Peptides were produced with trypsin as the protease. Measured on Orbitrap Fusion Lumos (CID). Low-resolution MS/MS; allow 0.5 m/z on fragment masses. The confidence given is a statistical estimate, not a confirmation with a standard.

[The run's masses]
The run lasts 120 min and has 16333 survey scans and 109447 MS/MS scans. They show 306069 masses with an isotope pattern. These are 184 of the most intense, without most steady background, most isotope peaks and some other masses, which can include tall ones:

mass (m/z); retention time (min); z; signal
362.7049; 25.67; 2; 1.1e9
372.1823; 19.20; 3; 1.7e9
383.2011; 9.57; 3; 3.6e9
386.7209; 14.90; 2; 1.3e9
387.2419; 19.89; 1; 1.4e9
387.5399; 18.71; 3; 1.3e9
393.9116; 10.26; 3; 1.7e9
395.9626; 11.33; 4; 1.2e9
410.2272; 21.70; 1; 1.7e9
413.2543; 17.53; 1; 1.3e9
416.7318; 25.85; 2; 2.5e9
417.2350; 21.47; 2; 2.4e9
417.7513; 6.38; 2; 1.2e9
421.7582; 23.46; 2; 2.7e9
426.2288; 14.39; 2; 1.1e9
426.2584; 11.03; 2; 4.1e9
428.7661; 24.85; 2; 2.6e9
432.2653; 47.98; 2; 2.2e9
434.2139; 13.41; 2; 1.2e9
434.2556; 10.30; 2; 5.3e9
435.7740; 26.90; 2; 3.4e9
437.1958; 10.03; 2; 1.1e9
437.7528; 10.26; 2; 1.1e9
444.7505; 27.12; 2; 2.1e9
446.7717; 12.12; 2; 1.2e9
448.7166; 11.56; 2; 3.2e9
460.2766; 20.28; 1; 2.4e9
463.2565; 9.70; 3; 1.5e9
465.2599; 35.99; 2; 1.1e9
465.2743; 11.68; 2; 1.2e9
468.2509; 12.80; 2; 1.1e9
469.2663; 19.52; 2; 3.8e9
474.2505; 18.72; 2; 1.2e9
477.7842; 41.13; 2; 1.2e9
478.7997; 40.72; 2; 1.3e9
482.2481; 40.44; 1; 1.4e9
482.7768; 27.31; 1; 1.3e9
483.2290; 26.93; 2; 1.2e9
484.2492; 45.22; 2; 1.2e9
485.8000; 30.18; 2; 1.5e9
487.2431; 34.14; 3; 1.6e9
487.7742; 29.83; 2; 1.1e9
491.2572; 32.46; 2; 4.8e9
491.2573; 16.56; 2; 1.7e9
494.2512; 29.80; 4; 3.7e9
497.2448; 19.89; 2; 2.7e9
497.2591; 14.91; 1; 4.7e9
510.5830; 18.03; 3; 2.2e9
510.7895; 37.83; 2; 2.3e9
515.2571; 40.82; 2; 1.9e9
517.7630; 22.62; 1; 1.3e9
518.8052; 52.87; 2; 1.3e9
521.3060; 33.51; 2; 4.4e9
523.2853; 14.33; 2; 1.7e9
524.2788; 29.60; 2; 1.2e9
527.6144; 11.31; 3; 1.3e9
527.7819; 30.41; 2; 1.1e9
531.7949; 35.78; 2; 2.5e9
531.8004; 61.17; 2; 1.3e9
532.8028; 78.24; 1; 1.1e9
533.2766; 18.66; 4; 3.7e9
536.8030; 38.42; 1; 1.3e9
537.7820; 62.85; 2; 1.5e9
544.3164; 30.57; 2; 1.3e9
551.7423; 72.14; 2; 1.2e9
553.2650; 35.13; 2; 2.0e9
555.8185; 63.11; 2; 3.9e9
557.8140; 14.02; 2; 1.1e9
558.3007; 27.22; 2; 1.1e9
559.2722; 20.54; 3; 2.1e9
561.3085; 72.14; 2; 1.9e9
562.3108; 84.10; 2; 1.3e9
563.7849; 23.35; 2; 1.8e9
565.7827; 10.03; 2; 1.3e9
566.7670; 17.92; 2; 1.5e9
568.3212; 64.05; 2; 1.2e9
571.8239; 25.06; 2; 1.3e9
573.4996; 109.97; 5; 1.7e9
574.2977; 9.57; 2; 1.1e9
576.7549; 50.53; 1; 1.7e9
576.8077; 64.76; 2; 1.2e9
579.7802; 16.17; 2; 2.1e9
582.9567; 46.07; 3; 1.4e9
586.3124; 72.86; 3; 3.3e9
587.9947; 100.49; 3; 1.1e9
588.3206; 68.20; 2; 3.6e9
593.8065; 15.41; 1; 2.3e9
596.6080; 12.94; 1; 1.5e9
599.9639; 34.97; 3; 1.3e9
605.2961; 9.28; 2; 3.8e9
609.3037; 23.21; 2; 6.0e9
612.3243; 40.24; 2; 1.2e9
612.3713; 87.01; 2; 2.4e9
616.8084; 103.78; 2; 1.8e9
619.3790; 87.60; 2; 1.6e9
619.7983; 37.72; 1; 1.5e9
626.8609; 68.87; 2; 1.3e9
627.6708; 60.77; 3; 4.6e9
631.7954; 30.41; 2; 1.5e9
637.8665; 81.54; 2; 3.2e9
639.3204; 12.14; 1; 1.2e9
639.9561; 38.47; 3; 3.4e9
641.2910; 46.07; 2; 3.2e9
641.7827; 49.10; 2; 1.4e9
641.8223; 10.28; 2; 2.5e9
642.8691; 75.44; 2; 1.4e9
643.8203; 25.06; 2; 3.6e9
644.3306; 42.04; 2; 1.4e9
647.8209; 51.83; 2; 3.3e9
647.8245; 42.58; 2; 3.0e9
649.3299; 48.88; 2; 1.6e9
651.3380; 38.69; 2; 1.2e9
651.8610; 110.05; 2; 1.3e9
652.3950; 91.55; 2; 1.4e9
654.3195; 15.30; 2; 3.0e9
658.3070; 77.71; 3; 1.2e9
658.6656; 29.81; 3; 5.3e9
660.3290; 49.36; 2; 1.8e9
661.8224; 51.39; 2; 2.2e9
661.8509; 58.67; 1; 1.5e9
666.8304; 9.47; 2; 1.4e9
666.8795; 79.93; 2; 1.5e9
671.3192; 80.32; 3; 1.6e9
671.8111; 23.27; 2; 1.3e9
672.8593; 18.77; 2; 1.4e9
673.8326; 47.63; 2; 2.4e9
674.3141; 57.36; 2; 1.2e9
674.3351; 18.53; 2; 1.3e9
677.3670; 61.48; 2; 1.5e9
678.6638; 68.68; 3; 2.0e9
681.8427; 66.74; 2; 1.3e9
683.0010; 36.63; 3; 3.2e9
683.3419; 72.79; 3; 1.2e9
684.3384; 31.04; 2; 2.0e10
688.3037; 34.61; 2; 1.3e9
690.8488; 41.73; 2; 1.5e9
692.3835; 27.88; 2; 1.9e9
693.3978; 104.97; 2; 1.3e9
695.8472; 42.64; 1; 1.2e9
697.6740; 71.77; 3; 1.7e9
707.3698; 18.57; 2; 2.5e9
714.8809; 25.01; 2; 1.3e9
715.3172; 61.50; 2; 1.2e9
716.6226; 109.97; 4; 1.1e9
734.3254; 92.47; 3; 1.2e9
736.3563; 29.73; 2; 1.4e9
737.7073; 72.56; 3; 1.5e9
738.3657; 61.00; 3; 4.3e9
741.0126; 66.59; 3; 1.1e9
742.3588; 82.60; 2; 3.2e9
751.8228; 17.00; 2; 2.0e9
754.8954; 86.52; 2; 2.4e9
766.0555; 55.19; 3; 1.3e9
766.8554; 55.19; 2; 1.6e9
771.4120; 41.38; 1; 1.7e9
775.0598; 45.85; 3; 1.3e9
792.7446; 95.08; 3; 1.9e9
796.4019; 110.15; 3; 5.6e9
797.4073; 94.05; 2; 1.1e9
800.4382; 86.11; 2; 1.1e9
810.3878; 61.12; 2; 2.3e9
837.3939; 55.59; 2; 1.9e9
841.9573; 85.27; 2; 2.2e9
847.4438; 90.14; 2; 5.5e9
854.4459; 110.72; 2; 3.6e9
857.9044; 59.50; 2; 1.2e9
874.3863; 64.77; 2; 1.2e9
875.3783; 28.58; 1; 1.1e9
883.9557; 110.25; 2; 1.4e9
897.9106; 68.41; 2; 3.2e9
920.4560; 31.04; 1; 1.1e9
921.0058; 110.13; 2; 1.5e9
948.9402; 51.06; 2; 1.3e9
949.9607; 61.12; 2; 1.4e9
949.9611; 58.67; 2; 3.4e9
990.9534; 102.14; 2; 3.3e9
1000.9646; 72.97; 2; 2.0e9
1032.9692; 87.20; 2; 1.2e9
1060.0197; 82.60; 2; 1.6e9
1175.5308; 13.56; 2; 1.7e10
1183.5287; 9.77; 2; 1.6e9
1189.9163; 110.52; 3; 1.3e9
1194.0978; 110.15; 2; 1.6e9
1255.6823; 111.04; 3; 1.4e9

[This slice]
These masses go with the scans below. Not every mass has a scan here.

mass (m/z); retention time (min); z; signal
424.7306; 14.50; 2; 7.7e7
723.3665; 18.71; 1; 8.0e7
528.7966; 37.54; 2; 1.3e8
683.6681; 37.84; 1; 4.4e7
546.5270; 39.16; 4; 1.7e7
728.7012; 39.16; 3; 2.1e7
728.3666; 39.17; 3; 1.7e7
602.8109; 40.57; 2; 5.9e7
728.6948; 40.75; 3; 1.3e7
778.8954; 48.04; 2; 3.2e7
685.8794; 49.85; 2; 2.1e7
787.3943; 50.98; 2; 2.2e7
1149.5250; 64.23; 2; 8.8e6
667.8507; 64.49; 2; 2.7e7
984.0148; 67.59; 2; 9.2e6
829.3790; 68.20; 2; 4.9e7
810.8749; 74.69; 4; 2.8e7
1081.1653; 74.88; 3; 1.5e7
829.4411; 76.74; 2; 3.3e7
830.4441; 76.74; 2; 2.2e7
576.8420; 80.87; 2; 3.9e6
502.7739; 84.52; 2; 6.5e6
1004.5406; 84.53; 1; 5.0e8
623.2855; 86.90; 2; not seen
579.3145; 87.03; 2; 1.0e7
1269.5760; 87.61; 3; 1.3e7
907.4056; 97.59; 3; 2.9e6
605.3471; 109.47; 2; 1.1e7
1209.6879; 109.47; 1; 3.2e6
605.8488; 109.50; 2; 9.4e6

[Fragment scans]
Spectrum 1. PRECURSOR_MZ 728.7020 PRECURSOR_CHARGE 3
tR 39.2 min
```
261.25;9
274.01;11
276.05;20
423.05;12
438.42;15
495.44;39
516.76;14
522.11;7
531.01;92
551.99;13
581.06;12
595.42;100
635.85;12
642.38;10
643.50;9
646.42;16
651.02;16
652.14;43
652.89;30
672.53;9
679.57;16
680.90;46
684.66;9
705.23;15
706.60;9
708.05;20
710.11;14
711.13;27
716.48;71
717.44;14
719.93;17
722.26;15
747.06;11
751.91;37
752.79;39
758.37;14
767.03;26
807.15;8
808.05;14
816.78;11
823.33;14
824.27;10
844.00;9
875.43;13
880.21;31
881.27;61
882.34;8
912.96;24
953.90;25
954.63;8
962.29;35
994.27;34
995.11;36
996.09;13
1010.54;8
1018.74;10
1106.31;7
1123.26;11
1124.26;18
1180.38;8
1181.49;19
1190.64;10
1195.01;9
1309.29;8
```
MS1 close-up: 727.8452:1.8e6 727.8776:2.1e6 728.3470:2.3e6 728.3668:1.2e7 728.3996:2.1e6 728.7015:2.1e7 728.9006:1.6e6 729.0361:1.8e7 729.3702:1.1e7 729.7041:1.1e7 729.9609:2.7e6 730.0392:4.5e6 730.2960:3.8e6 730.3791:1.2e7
Potential peptides:
  LFVHHIQNAENGATVEFEK via the M+1 peak, probability 99%
Fragment assignments:
y2: 276.05
y3: 423.05
y4: 551.99
y5: 651.02
y6: 751.91
y7: 823.33
y8: 880.21
y9: 994.27
y10: 1123.26
y15^2: 844.00
y17^2: 962.29
b6: 747.06
b7: 875.43
b8^2: 495.44
b9^2: 531.01
b10^2: 595.42
b11^2: 652.14
b12^2: 680.90
b13^2: 716.48
b14^2: 767.03
b15^2: 816.78
b16^2: 881.27
b17^2: 954.63
b18^2: 1018.74
y10-17: 1106.31
b15-18^2: 807.15
parent-18^3: 722.26
y7 iso1: 824.27

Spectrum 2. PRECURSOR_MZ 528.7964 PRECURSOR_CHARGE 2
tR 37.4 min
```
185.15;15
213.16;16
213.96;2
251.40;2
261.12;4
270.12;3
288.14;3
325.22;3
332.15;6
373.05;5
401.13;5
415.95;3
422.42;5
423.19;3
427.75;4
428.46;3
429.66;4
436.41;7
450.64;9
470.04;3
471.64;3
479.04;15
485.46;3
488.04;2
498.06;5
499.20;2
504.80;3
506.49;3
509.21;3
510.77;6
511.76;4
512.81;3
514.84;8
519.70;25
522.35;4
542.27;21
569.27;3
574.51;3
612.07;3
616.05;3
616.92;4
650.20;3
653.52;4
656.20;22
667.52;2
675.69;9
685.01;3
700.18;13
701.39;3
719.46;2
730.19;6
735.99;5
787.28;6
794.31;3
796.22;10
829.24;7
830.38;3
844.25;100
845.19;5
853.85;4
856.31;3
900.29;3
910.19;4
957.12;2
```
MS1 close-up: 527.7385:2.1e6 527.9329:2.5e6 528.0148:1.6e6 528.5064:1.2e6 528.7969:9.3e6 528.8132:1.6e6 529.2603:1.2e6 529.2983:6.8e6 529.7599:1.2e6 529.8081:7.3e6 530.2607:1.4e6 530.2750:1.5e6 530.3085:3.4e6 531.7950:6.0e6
Potential peptides:
  VLGMNPIAGGK, probability 99%
Fragment assignments:
y3: 261.12
y4: 332.15
y6: 542.27
y7: 656.20
y8: 787.28
y9: 844.25
y10^2: 479.04
b2: 213.16
b3: 270.12
b4: 401.13
b6: 612.07
b8: 796.22
b5-17: 498.06
a2: 185.15
a4: 373.05
parent-18^2: 519.70
y9 iso1: 845.19

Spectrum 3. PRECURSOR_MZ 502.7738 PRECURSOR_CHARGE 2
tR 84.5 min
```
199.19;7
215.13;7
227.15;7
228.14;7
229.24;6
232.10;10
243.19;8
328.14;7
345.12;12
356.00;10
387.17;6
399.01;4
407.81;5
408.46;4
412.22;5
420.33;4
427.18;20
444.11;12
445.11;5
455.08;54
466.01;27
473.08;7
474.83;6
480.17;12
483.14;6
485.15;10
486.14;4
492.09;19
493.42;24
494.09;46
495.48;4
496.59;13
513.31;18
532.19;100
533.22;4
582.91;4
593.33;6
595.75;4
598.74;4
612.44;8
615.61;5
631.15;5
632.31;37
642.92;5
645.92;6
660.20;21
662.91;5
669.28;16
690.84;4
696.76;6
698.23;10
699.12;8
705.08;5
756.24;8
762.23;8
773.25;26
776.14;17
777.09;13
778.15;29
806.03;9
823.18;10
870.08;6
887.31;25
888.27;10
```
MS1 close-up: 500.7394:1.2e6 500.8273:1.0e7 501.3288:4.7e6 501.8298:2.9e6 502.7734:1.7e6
Potential peptides:
  VVEANFLNV, probability 99%
Fragment assignments:
y2: 232.10
y3: 345.12
y4: 492.09
b2: 199.19
b4: 399.01
b5: 513.31
b6: 660.20
b7: 773.25
b8: 887.31
b7-17: 756.24
parent-18^2: 494.09
b8 iso1: 888.27

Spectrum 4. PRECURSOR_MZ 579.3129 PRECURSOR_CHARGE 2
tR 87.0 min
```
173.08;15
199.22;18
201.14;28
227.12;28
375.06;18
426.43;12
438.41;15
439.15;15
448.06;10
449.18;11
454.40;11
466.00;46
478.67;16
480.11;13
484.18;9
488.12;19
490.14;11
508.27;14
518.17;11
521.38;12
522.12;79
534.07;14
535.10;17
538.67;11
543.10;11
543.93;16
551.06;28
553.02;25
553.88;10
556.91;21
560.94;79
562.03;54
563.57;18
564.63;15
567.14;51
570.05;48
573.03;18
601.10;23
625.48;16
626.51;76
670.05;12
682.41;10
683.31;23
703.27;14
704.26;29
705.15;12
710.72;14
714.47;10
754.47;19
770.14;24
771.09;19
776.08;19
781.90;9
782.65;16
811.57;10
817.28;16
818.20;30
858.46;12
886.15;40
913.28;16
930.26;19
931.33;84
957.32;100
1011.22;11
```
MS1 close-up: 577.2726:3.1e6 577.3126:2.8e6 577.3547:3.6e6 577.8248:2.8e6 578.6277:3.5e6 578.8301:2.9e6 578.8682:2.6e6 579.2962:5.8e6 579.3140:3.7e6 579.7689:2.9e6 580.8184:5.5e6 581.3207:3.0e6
Potential peptides:
  SLADGILLC[+125.0477]K, probability 99%
Fragment assignments:
y2: 375.06
y3: 488.12
y4: 601.10
y7: 886.15
y8: 957.32
b6: 556.91
b7: 670.05
b9: 1011.22
parent-18^2: 570.05

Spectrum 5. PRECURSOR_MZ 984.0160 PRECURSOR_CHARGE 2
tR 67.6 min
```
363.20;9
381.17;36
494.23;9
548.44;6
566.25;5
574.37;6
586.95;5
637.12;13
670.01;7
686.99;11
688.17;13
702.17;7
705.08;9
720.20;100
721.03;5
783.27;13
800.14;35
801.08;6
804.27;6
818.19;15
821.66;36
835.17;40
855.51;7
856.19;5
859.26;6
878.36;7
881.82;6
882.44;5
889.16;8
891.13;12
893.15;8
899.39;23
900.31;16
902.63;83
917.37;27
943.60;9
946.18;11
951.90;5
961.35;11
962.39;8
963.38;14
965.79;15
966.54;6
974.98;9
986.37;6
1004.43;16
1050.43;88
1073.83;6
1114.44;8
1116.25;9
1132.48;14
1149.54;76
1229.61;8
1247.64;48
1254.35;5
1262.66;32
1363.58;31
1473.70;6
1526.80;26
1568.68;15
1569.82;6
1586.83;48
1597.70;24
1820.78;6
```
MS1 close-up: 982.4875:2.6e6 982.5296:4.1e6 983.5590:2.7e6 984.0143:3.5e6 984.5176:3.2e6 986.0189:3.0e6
Potential peptides:
  NAAIAYTIVSQDPELPHK, probability 99%
Fragment assignments:
y3: 381.17
y4: 494.23
y6: 720.20
y7: 835.17
y8: 963.38
y9: 1050.43
y10: 1149.54
y11: 1262.66
y12: 1363.58
y13: 1526.80
y14: 1597.70
b7: 705.08
b8: 818.19
b9: 917.37
b10: 1004.43
b11: 1132.48
b12: 1247.64
b14: 1473.70
b15: 1586.83
b17: 1820.78
y3-18: 363.20
y6-18: 702.17
y10-18^2: 566.25
y16-18^2: 882.44
b7-17: 688.17
b9-18: 899.39
b10-18: 986.37
b11-18: 1114.44
b12-18: 1229.61
b15-18: 1568.68
parent-18^2: 974.98
y6 iso1: 721.03
b9-18 iso1: 900.31

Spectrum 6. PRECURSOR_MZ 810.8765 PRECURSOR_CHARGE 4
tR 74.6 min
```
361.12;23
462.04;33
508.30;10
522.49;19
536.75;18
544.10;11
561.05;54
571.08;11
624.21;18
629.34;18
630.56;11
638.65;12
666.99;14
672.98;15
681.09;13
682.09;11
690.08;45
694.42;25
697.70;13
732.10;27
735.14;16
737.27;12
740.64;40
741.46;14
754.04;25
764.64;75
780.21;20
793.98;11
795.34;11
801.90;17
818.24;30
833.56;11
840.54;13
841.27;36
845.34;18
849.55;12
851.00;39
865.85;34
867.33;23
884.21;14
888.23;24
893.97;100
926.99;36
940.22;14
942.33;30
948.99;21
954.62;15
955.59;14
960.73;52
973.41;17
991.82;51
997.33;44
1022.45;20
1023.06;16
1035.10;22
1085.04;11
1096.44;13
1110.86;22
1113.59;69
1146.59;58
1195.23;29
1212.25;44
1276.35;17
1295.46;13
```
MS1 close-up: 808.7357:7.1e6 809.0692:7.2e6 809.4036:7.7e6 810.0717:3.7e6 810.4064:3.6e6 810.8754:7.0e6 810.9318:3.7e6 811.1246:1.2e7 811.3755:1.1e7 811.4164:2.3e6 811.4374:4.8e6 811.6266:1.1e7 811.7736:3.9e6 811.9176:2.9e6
Potential peptides:
  HYDVHSLYGWSQTRPTYEAMQEVTGER, probability 99%
Fragment assignments:
y3: 361.12
y4: 462.04
y5: 561.05
y6: 690.08
y7: 818.24
y15^2: 884.21
y17^2: 991.82
y18^2: 1085.04
y19^2: 1113.59
y20^2: 1195.23
y26^3: 1035.10
b8^2: 508.30
b9^2: 536.75
b12^2: 737.27
b14^2: 865.85
b18^2: 1110.86
b19^2: 1146.59
b19^3: 764.64
b20^2: 1212.25
b21^2: 1276.35
b21^3: 851.00
b22^3: 893.97
b23^3: 926.99
b24^3: 960.73
y5-17: 544.10
b8-18: 997.33
y22^2 or y11-17: 1295.46

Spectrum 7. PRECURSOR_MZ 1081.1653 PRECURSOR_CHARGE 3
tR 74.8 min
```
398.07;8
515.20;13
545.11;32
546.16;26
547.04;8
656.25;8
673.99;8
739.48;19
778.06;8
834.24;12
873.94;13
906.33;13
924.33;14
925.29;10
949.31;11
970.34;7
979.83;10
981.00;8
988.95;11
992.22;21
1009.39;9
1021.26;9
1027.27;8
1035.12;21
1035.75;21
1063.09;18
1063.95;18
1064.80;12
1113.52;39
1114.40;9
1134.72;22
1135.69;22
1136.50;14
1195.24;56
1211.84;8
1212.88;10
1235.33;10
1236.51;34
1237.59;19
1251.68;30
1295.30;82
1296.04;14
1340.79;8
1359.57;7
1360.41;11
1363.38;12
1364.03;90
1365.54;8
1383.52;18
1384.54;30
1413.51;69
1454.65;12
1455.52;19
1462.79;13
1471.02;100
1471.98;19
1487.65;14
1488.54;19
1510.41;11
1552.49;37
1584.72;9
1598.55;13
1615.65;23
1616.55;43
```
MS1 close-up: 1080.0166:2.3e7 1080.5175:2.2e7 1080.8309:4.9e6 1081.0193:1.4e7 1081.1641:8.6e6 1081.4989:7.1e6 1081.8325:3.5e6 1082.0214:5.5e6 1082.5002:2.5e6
Potential peptides:
  HYDVHSLYGWSQTRPTYEAMQEVTGER via the M+1 peak, probability 99%
Fragment assignments:
y8: 949.31
y17^2: 992.22
y19^2: 1113.52
y20^2: 1195.24
y21^2: 1251.68
y22^2: 1295.30
y23^2: 1364.03
y25^2: 1471.02
y26^2: 1552.49
b4: 515.20
b6: 739.48
b20^2: 1211.84
b22^2: 1340.79
b25^3: 979.83
b3-18: 398.07
b12-18: 1455.52
y14^2 or b7-18: 834.24
y12 or y24^2: 1413.51

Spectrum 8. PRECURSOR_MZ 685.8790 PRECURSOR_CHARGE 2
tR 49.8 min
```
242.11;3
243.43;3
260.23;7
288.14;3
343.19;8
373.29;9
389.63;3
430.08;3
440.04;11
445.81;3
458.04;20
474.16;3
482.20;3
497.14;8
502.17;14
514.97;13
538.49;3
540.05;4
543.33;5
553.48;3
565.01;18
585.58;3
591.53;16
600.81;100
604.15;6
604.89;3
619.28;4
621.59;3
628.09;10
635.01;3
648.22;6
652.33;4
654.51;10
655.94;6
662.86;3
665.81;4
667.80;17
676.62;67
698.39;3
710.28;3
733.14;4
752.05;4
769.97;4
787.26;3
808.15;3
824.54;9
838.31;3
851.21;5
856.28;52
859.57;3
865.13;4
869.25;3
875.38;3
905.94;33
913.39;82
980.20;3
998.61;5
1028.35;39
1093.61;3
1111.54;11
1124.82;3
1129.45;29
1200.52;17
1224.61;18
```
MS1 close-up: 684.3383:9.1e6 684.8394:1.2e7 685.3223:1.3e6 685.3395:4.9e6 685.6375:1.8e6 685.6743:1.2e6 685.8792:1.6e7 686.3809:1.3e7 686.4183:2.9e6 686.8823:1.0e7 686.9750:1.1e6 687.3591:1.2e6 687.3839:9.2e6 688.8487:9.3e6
Potential peptides:
  AVATDGPGTVEILK, probability 99%
Fragment assignments:
y2: 260.23
y3: 373.29
y4: 502.17
y8: 856.28
y9: 913.39
y10: 1028.35
y11: 1129.45
y11^2: 565.01
y12: 1200.52
y12^2: 600.81
b4: 343.19
b5: 458.04
b6: 514.97
b10: 869.25
b13: 1224.61
y8-18: 838.31
b5-18: 440.04
b6-18: 497.14
b10-18: 851.21
b11-18: 980.20
a5: 430.08
b12 or y11-18: 1111.54
parent-18^2: 676.62

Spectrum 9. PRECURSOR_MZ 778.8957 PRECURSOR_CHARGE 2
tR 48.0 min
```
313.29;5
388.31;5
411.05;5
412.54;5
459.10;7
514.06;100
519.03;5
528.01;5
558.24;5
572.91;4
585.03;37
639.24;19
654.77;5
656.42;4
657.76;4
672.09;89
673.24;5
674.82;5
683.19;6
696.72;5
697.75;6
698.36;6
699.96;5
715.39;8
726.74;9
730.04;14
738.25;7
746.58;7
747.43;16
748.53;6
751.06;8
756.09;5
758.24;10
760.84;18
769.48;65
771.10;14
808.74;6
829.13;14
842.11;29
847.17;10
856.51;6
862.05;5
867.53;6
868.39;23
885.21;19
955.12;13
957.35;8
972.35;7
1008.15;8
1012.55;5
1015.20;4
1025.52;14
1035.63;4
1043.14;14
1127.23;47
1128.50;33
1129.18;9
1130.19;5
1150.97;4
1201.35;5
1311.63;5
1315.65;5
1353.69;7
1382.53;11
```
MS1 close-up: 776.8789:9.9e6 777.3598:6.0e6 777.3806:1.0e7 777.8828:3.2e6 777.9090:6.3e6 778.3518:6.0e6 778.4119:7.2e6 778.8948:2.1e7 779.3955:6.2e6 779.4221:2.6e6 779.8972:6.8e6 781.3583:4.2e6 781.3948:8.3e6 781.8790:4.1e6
Potential peptides: unidentified

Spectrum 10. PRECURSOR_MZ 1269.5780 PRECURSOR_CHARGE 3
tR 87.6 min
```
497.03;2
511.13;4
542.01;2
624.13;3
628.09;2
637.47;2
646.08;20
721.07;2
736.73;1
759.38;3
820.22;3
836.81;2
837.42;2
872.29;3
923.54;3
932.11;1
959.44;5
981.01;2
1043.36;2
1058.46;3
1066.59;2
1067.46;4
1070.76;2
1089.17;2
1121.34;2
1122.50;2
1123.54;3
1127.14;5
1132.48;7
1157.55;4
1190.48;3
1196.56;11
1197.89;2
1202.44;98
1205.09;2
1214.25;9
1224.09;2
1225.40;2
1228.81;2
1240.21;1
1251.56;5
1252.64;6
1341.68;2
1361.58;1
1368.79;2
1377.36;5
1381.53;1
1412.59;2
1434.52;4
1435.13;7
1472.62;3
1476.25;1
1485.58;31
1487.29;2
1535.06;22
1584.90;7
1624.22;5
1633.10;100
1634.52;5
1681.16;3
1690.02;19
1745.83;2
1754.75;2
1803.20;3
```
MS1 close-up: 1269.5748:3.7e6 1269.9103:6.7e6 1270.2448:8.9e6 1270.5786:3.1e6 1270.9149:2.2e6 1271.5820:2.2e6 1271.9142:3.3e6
Potential peptides:
  SNPENPVVTDQVVYMTADEEDNYHVAQANEALDK via the M+1 peak, probability 75%
  SNPENPVVTDQ[+0.9840]VVYMTADEEDNYHVAQANEALDK, probability 20%
Fragment assignments for the leading candidate:
y9: 959.44
y13: 1472.62
y20^2: 1132.48
y21^2: 1214.25
y24^2: 1377.36
y25^2: 1434.52
y26^2: 1485.58
y27^2: 1535.06
y29^2: 1633.10
y30^2: 1690.02
y32^3: 1202.44
b8: 837.42
y12-17: 1341.68
y20-18^2: 1123.54
y21-18^2: 1205.09
a12: 1252.64
y32-18^3 or y32-17^3: 1196.56

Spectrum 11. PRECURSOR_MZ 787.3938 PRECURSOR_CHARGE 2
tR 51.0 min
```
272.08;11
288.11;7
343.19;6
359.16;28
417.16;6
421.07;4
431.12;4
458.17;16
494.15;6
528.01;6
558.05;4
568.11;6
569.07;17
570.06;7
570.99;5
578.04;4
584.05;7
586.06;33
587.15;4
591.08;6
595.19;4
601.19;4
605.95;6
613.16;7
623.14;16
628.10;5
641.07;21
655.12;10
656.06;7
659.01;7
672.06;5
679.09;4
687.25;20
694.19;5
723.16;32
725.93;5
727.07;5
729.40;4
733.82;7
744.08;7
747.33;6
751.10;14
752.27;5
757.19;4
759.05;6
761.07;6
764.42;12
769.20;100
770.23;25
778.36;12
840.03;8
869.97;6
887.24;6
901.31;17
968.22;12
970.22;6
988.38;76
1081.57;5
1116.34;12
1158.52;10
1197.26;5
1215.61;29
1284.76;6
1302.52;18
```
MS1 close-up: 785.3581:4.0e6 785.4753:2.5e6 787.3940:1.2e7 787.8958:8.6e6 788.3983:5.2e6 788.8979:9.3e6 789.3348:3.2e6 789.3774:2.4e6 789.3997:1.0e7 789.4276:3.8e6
Potential peptides:
  DANDGISLTTQVSPR, probability 99%
Fragment assignments:
y2: 272.08
y3: 359.16
y4: 458.17
y6: 687.25
y8: 901.31
y9: 988.38
y11: 1158.52
b6: 586.06
b9: 887.24
b11: 1116.34
b12: 1215.61
b13: 1302.52
b6-17: 569.07
b7-18: 655.12
b8-17: 769.20
a6: 558.05
parent-18^2: 778.36
b6-17 iso1: 570.06
b6 iso1: 587.15
b8-17 iso1: 770.23

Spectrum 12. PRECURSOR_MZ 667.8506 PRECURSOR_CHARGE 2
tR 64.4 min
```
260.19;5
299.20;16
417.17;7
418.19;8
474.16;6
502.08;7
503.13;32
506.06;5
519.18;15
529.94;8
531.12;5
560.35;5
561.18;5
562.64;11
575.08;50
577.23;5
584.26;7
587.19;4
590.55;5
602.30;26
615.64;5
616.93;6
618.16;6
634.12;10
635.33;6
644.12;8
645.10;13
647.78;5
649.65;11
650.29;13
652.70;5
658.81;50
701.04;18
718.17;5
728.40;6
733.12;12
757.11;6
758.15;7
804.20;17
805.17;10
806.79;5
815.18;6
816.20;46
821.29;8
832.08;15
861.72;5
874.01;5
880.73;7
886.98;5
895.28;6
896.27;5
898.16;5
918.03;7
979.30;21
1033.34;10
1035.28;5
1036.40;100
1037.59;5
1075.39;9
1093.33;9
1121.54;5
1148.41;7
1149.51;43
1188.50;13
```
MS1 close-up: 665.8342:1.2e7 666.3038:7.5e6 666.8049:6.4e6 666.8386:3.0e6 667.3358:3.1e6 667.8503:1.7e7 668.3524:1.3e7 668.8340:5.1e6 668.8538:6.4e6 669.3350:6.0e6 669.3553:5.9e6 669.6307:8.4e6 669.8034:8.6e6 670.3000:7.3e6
Potential peptides:
  GQLGYDVVNELK, probability 99%
Fragment assignments:
y2: 260.19
y4: 503.13
y5: 602.30
y6: 701.04
y7: 816.20
y8: 979.30
y9: 1036.40
y10: 1149.51
y10^2: 575.08
b3: 299.20
b5: 519.18
b6: 634.12
b7: 733.12
b8: 832.08
b10: 1075.39
b11: 1188.50
y5-18: 584.26
b5-17: 502.08
b8-17: 815.18
a8: 804.20
parent-18^2: 658.81
y9 iso1: 1037.59

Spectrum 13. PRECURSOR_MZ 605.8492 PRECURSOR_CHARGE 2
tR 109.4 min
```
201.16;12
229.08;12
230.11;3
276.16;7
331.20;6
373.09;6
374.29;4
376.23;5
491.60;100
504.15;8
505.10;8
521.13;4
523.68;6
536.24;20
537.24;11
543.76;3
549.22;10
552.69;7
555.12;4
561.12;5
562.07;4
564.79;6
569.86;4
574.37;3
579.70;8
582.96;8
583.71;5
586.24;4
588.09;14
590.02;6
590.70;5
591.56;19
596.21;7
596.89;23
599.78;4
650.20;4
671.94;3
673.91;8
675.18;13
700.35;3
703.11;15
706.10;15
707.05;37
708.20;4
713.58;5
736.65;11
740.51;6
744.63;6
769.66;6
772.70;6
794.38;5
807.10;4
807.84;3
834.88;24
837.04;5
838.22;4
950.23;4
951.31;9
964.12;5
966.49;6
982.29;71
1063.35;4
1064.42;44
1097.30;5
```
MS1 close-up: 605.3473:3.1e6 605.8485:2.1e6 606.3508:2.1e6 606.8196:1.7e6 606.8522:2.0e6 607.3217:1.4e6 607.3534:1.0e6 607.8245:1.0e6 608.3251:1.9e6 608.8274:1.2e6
Potential peptides:
  DIFQGIYLIK via the M+1 peak, probability 99%
Fragment assignments:
y3: 373.09
y4: 536.24
y6: 706.10
y8^2: 491.60
b2: 229.08
b3: 376.23
b4: 504.15
b5: 561.12
b9: 1063.35
a2: 201.16

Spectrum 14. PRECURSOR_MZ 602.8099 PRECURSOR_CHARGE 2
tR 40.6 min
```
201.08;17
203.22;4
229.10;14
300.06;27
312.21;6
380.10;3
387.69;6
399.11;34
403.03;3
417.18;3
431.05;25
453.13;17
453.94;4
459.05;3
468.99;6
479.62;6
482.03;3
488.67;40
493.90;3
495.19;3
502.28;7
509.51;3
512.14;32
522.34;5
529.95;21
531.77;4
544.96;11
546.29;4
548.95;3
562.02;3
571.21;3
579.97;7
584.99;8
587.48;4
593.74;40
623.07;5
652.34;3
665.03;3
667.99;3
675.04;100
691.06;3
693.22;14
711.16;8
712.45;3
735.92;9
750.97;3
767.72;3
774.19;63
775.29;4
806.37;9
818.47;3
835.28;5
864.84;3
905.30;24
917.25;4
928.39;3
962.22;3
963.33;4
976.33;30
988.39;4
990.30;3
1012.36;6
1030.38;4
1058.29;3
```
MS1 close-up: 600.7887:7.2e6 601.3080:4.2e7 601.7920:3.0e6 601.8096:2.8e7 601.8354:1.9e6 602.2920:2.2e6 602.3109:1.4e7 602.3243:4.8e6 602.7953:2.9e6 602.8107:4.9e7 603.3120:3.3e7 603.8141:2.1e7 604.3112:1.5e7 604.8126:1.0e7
Potential peptides:
  DIAMVYISHR, probability 99%
Fragment assignments:
y3: 399.11
y4: 512.14
y5: 675.04
y6: 774.19
y7: 905.30
y7^2: 453.13
y8: 976.33
y8^2: 488.67
b2: 229.10
b3: 300.06
b4: 431.05
b6: 693.22
b7: 806.37
b9: 1030.38
y4-17: 495.19
b9-18: 1012.36
a2: 201.08
a4: 403.03
parent-18^2: 593.74
y6 iso1: 775.29

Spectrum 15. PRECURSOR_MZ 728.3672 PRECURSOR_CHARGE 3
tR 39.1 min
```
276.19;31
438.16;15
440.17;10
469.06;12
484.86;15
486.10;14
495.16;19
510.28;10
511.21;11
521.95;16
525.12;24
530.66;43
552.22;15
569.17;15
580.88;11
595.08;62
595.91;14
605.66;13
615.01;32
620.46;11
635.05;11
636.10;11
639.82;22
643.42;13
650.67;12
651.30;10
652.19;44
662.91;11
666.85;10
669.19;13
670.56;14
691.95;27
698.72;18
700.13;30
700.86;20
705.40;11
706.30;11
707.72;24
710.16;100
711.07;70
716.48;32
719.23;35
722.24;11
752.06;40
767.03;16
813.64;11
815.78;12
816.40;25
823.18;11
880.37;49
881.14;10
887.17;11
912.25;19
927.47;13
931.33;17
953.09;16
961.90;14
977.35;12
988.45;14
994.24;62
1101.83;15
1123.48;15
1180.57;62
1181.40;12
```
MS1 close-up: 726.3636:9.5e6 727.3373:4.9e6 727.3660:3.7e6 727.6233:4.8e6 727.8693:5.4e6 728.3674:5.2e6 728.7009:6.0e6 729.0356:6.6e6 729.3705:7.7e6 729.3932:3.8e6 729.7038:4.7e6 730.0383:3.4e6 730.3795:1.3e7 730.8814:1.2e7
Potential peptides:
  LFVHHIQNAENGATVEFEK, probability 99%
Fragment assignments:
y2: 276.19
y4: 552.22
y5: 651.30
y6: 752.06
y7: 823.18
y8: 880.37
y9: 994.24
y10: 1123.48
y13^2: 719.23
y16^2: 912.25
y17^2: 961.90
b7^2: 438.16
b8^2: 495.16
b9^2: 530.66
b10^2: 595.08
b11^2: 652.19
b13^2: 716.48
b15^2: 816.40
b11-18^2: 643.42

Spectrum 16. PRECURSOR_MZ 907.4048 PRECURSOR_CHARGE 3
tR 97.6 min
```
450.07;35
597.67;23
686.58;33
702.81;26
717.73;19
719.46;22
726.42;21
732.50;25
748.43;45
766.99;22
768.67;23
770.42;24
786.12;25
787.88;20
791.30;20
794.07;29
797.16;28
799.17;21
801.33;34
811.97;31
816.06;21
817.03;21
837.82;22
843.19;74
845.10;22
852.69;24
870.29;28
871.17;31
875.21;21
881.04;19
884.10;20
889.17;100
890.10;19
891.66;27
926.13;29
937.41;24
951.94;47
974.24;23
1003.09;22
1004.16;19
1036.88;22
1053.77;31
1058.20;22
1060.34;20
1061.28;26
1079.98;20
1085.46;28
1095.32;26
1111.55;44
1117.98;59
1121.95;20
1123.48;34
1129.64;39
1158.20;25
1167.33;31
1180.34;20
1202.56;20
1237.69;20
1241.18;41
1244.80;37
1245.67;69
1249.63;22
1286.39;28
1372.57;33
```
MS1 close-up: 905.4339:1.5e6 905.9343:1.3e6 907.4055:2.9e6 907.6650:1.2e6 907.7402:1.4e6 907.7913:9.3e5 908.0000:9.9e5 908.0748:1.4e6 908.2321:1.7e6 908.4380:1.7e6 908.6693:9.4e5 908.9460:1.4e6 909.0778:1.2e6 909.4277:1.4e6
Potential peptides:
  [-17.0265]-QYAGEDTHELNMVFQFEHVGSNGK, probability 35%
Fragment assignments:
y11: 1249.63
y19^2: 1095.32
b7: 748.43
b12: 1372.57
y10-17: 1085.46
b17-18^2: 1003.09

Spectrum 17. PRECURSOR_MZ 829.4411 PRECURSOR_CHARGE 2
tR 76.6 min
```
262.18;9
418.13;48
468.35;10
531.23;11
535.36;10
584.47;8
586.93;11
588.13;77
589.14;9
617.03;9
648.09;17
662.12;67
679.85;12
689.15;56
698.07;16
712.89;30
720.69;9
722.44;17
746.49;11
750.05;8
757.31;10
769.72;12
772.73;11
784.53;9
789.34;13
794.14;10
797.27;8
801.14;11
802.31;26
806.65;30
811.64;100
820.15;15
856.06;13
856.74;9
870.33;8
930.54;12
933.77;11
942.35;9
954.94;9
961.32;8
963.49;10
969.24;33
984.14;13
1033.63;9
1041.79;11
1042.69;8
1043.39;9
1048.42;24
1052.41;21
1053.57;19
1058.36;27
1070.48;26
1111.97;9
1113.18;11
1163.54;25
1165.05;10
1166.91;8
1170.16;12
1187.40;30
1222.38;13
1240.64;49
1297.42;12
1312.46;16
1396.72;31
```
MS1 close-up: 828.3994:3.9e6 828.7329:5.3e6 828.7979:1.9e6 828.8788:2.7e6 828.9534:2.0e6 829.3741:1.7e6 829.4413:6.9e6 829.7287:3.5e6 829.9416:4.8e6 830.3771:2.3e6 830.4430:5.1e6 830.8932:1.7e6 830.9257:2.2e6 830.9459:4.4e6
Potential peptides:
  IDEIEQQLTGLGVSR, probability 99%
Fragment assignments:
y2: 262.18
y4: 418.13
y5: 531.23
y6: 588.13
y7: 689.15
y8: 802.31
y9: 930.54
y10: 1058.36
y11: 1187.40
y14^2: 772.73
b7: 856.06
b8: 969.24
b9: 1070.48
b11: 1240.64
b12: 1297.42
b13: 1396.72
b9-18: 1052.41
b11-18: 1222.38
parent-18^2: 820.15
y6 iso1: 589.14

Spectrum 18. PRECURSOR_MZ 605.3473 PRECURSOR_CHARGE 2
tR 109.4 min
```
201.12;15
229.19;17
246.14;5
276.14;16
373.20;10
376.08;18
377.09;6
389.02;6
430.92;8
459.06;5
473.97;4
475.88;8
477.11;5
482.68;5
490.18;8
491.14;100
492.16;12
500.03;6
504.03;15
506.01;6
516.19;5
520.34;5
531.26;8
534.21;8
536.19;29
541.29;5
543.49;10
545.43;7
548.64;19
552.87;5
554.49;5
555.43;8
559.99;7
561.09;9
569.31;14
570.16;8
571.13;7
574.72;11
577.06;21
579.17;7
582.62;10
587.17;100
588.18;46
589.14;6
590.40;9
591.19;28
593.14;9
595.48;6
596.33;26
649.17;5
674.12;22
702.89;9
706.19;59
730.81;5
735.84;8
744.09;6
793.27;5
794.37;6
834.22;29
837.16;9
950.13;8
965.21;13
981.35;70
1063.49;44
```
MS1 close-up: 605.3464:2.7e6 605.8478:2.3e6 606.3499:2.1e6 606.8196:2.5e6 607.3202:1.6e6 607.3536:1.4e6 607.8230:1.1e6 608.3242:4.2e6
Potential peptides:
  DIFQGIYLIK, probability 99%
Fragment assignments:
y3: 373.20
y4: 536.19
y5: 649.17
y6: 706.19
y7: 834.22
y8: 981.35
y8^2: 491.14
b2: 229.19
b3: 376.08
b4: 504.03
b5: 561.09
b6: 674.12
b7: 837.16
b8: 950.13
b9: 1063.49
a2: 201.12
parent-18^2: 596.33
b3 iso1: 377.09

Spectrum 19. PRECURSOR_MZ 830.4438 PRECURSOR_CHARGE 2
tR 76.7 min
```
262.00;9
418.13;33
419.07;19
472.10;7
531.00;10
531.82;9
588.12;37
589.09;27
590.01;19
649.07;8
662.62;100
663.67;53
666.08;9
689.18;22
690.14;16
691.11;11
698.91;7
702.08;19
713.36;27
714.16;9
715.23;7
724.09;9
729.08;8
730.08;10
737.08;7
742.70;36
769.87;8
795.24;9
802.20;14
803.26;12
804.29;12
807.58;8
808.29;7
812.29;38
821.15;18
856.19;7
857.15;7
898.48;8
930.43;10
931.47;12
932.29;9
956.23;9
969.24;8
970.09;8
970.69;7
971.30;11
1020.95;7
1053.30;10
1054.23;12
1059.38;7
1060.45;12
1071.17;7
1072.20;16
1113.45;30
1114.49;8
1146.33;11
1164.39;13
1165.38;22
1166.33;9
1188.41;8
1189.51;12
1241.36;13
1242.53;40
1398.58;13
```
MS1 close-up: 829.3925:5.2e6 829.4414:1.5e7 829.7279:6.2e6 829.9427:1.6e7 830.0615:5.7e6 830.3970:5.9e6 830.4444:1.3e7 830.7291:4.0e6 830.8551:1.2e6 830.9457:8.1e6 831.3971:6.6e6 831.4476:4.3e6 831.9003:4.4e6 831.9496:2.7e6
Potential peptides:
  IDEIEQQLTGLGVSR via the M+2 peak, probability 80%
Fragment assignments:
y2: 262.00
y4: 418.13
y5: 531.00
y6: 588.12
y7: 689.18
y8: 802.20
y9: 930.43
b7: 856.19
b8: 969.24
b9-17: 1053.30

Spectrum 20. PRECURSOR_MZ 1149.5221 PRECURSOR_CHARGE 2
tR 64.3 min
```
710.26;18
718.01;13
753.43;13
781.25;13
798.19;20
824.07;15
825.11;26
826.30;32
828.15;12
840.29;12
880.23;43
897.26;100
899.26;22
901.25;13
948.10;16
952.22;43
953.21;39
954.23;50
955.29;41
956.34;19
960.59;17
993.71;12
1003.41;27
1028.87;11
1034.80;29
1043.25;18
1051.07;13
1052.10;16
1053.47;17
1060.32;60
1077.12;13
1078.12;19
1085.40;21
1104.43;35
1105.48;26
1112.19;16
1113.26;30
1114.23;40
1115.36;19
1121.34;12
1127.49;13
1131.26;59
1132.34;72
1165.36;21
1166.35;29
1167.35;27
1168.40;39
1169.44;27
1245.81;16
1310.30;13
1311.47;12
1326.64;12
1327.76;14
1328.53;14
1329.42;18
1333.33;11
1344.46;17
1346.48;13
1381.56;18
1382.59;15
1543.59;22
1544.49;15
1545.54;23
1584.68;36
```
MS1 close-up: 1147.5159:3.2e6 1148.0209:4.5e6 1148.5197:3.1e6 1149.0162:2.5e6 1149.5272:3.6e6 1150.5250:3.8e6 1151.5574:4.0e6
Potential peptides: no peptide assigned

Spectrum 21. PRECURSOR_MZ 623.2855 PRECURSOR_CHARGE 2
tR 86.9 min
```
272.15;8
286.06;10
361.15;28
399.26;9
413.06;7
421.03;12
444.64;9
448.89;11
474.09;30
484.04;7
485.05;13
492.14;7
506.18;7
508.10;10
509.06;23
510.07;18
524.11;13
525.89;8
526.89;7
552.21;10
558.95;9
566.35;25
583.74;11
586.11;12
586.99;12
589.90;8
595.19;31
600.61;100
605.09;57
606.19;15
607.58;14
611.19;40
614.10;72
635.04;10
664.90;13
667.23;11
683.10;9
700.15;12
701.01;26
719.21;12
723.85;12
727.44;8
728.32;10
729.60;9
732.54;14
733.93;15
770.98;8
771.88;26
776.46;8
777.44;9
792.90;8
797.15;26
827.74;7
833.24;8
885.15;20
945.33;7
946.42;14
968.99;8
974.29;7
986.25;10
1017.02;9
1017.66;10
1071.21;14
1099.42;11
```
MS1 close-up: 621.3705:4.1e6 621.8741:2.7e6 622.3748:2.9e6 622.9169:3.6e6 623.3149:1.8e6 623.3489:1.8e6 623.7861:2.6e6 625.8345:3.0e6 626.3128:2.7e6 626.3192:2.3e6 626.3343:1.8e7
Potential peptides:
  C[+125.0477]GYWHLWR, probability 99%
Fragment assignments:
y3: 474.09
y4: 611.19
y5: 797.15
y5^2: 399.26
y7^2: 509.06
b3: 448.89
b4: 635.04
b6: 885.15
b7: 1071.21
a3: 421.03
parent-18^2: 614.10

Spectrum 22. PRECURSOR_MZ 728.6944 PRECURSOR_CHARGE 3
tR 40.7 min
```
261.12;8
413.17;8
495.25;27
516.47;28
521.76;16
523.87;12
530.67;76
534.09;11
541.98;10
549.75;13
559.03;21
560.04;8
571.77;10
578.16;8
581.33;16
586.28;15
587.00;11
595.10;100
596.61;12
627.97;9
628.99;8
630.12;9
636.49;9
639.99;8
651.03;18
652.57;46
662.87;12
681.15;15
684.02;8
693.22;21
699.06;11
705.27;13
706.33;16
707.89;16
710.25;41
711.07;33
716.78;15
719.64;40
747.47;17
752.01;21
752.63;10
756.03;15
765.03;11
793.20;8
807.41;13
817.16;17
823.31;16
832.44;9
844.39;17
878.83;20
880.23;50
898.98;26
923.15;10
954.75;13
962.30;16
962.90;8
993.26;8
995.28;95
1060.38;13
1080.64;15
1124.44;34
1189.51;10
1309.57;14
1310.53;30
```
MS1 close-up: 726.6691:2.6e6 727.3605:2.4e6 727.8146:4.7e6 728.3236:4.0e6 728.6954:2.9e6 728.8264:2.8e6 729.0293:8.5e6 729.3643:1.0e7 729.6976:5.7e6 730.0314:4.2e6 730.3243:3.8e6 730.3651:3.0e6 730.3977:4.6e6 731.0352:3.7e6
Against scan 15, this peptide measures about 0.98 Da heavier. Recurring here: scan 15's b10^2, b11^2, b13^2, y5, y7, y8, y13^2 and y17^2.
Potential peptides:
  LFVHHIQNAEN[+0.9840]GATVEFEK, probability 99%
Fragment assignments:
y5: 651.03
y7: 823.31
y8: 880.23
y9: 995.28
y10: 1124.44
y12: 1309.57
y13^2: 719.64
y15^2: 844.39
y17^2: 962.30
b2: 261.12
b8^2: 495.25
b9: 1060.38
b9^2: 530.67
b10: 1189.51
b10^2: 595.10
b11^2: 652.57
b12^2: 681.15
b13^2: 716.78
b15^2: 817.16
b17^2: 954.75
y4-18: 534.09
y13-18^2: 710.25
b9-18^2: 521.76
b10-18^2: 586.28
b13-18^2: 707.89

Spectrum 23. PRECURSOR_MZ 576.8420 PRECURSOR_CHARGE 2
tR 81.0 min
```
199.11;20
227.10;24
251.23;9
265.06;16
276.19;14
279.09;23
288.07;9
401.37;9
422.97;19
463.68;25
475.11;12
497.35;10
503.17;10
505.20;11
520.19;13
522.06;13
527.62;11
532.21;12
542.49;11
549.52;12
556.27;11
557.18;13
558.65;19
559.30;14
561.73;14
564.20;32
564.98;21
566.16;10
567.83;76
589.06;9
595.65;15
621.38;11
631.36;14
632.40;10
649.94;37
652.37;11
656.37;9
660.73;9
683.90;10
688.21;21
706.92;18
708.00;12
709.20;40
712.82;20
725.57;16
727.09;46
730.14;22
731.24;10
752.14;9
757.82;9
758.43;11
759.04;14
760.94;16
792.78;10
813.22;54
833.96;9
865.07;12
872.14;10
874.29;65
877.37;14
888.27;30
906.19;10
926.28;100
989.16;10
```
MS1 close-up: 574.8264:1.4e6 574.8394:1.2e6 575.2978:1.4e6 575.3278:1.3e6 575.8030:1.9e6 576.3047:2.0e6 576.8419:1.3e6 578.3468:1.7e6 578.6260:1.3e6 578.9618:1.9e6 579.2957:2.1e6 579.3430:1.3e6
Potential peptides:
  IIIYQVFTR, probability 99%
Fragment assignments:
y3: 422.97
y4: 522.06
y5: 649.94
y6: 813.22
y7: 926.28
y7^2: 463.68
y8^2: 520.19
b2: 227.10
b4: 503.17
b5: 631.36
b6: 730.14
b7: 877.37
a2: 199.11
parent-18^2: 567.83
b6 iso1: 731.24

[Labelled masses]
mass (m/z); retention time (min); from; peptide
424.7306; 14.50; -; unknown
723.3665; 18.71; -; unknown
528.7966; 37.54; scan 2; VLGMNPIAGGK
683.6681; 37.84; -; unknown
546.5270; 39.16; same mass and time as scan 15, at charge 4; LFVHHIQNAENGATVEFEK
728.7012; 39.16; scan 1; LFVHHIQNAENGATVEFEK via the M+1 peak
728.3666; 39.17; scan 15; LFVHHIQNAENGATVEFEK
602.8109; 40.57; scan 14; DIAMVYISHR
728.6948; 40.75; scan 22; LFVHHIQNAEN[+0.9840]GATVEFEK
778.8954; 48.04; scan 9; unknown
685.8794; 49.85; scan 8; AVATDGPGTVEILK
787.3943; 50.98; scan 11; DANDGISLTTQVSPR
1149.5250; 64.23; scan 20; unknown
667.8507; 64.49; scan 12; GQLGYDVVNELK
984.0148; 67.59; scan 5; NAAIAYTIVSQDPELPHK
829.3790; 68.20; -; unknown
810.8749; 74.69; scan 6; HYDVHSLYGWSQTRPTYEAMQEVTGER
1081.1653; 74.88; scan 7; HYDVHSLYGWSQTRPTYEAMQEVTGER via the M+1 peak
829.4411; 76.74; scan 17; IDEIEQQLTGLGVSR
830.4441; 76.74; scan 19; IDEIEQQLTGLGVSR via the M+2 peak (uncertain)
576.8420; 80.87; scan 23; IIIYQVFTR
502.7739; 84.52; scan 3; VVEANFLNV
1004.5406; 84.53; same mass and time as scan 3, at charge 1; VVEANFLNV
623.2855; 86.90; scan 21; C[+125.0477]GYWHLWR
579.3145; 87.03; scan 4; SLADGILLC[+125.0477]K
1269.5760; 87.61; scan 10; SNPENPVVTDQVVYMTADEEDNYHVAQANEALDK via the M+1 peak (uncertain)
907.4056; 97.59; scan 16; [-17.0265]-QYAGEDTHELNMVFQFEHVGSNGK (only a guess)
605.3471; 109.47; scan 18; DIFQGIYLIK
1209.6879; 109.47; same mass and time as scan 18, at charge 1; DIFQGIYLIK
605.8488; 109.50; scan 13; DIFQGIYLIK via the M+1 peak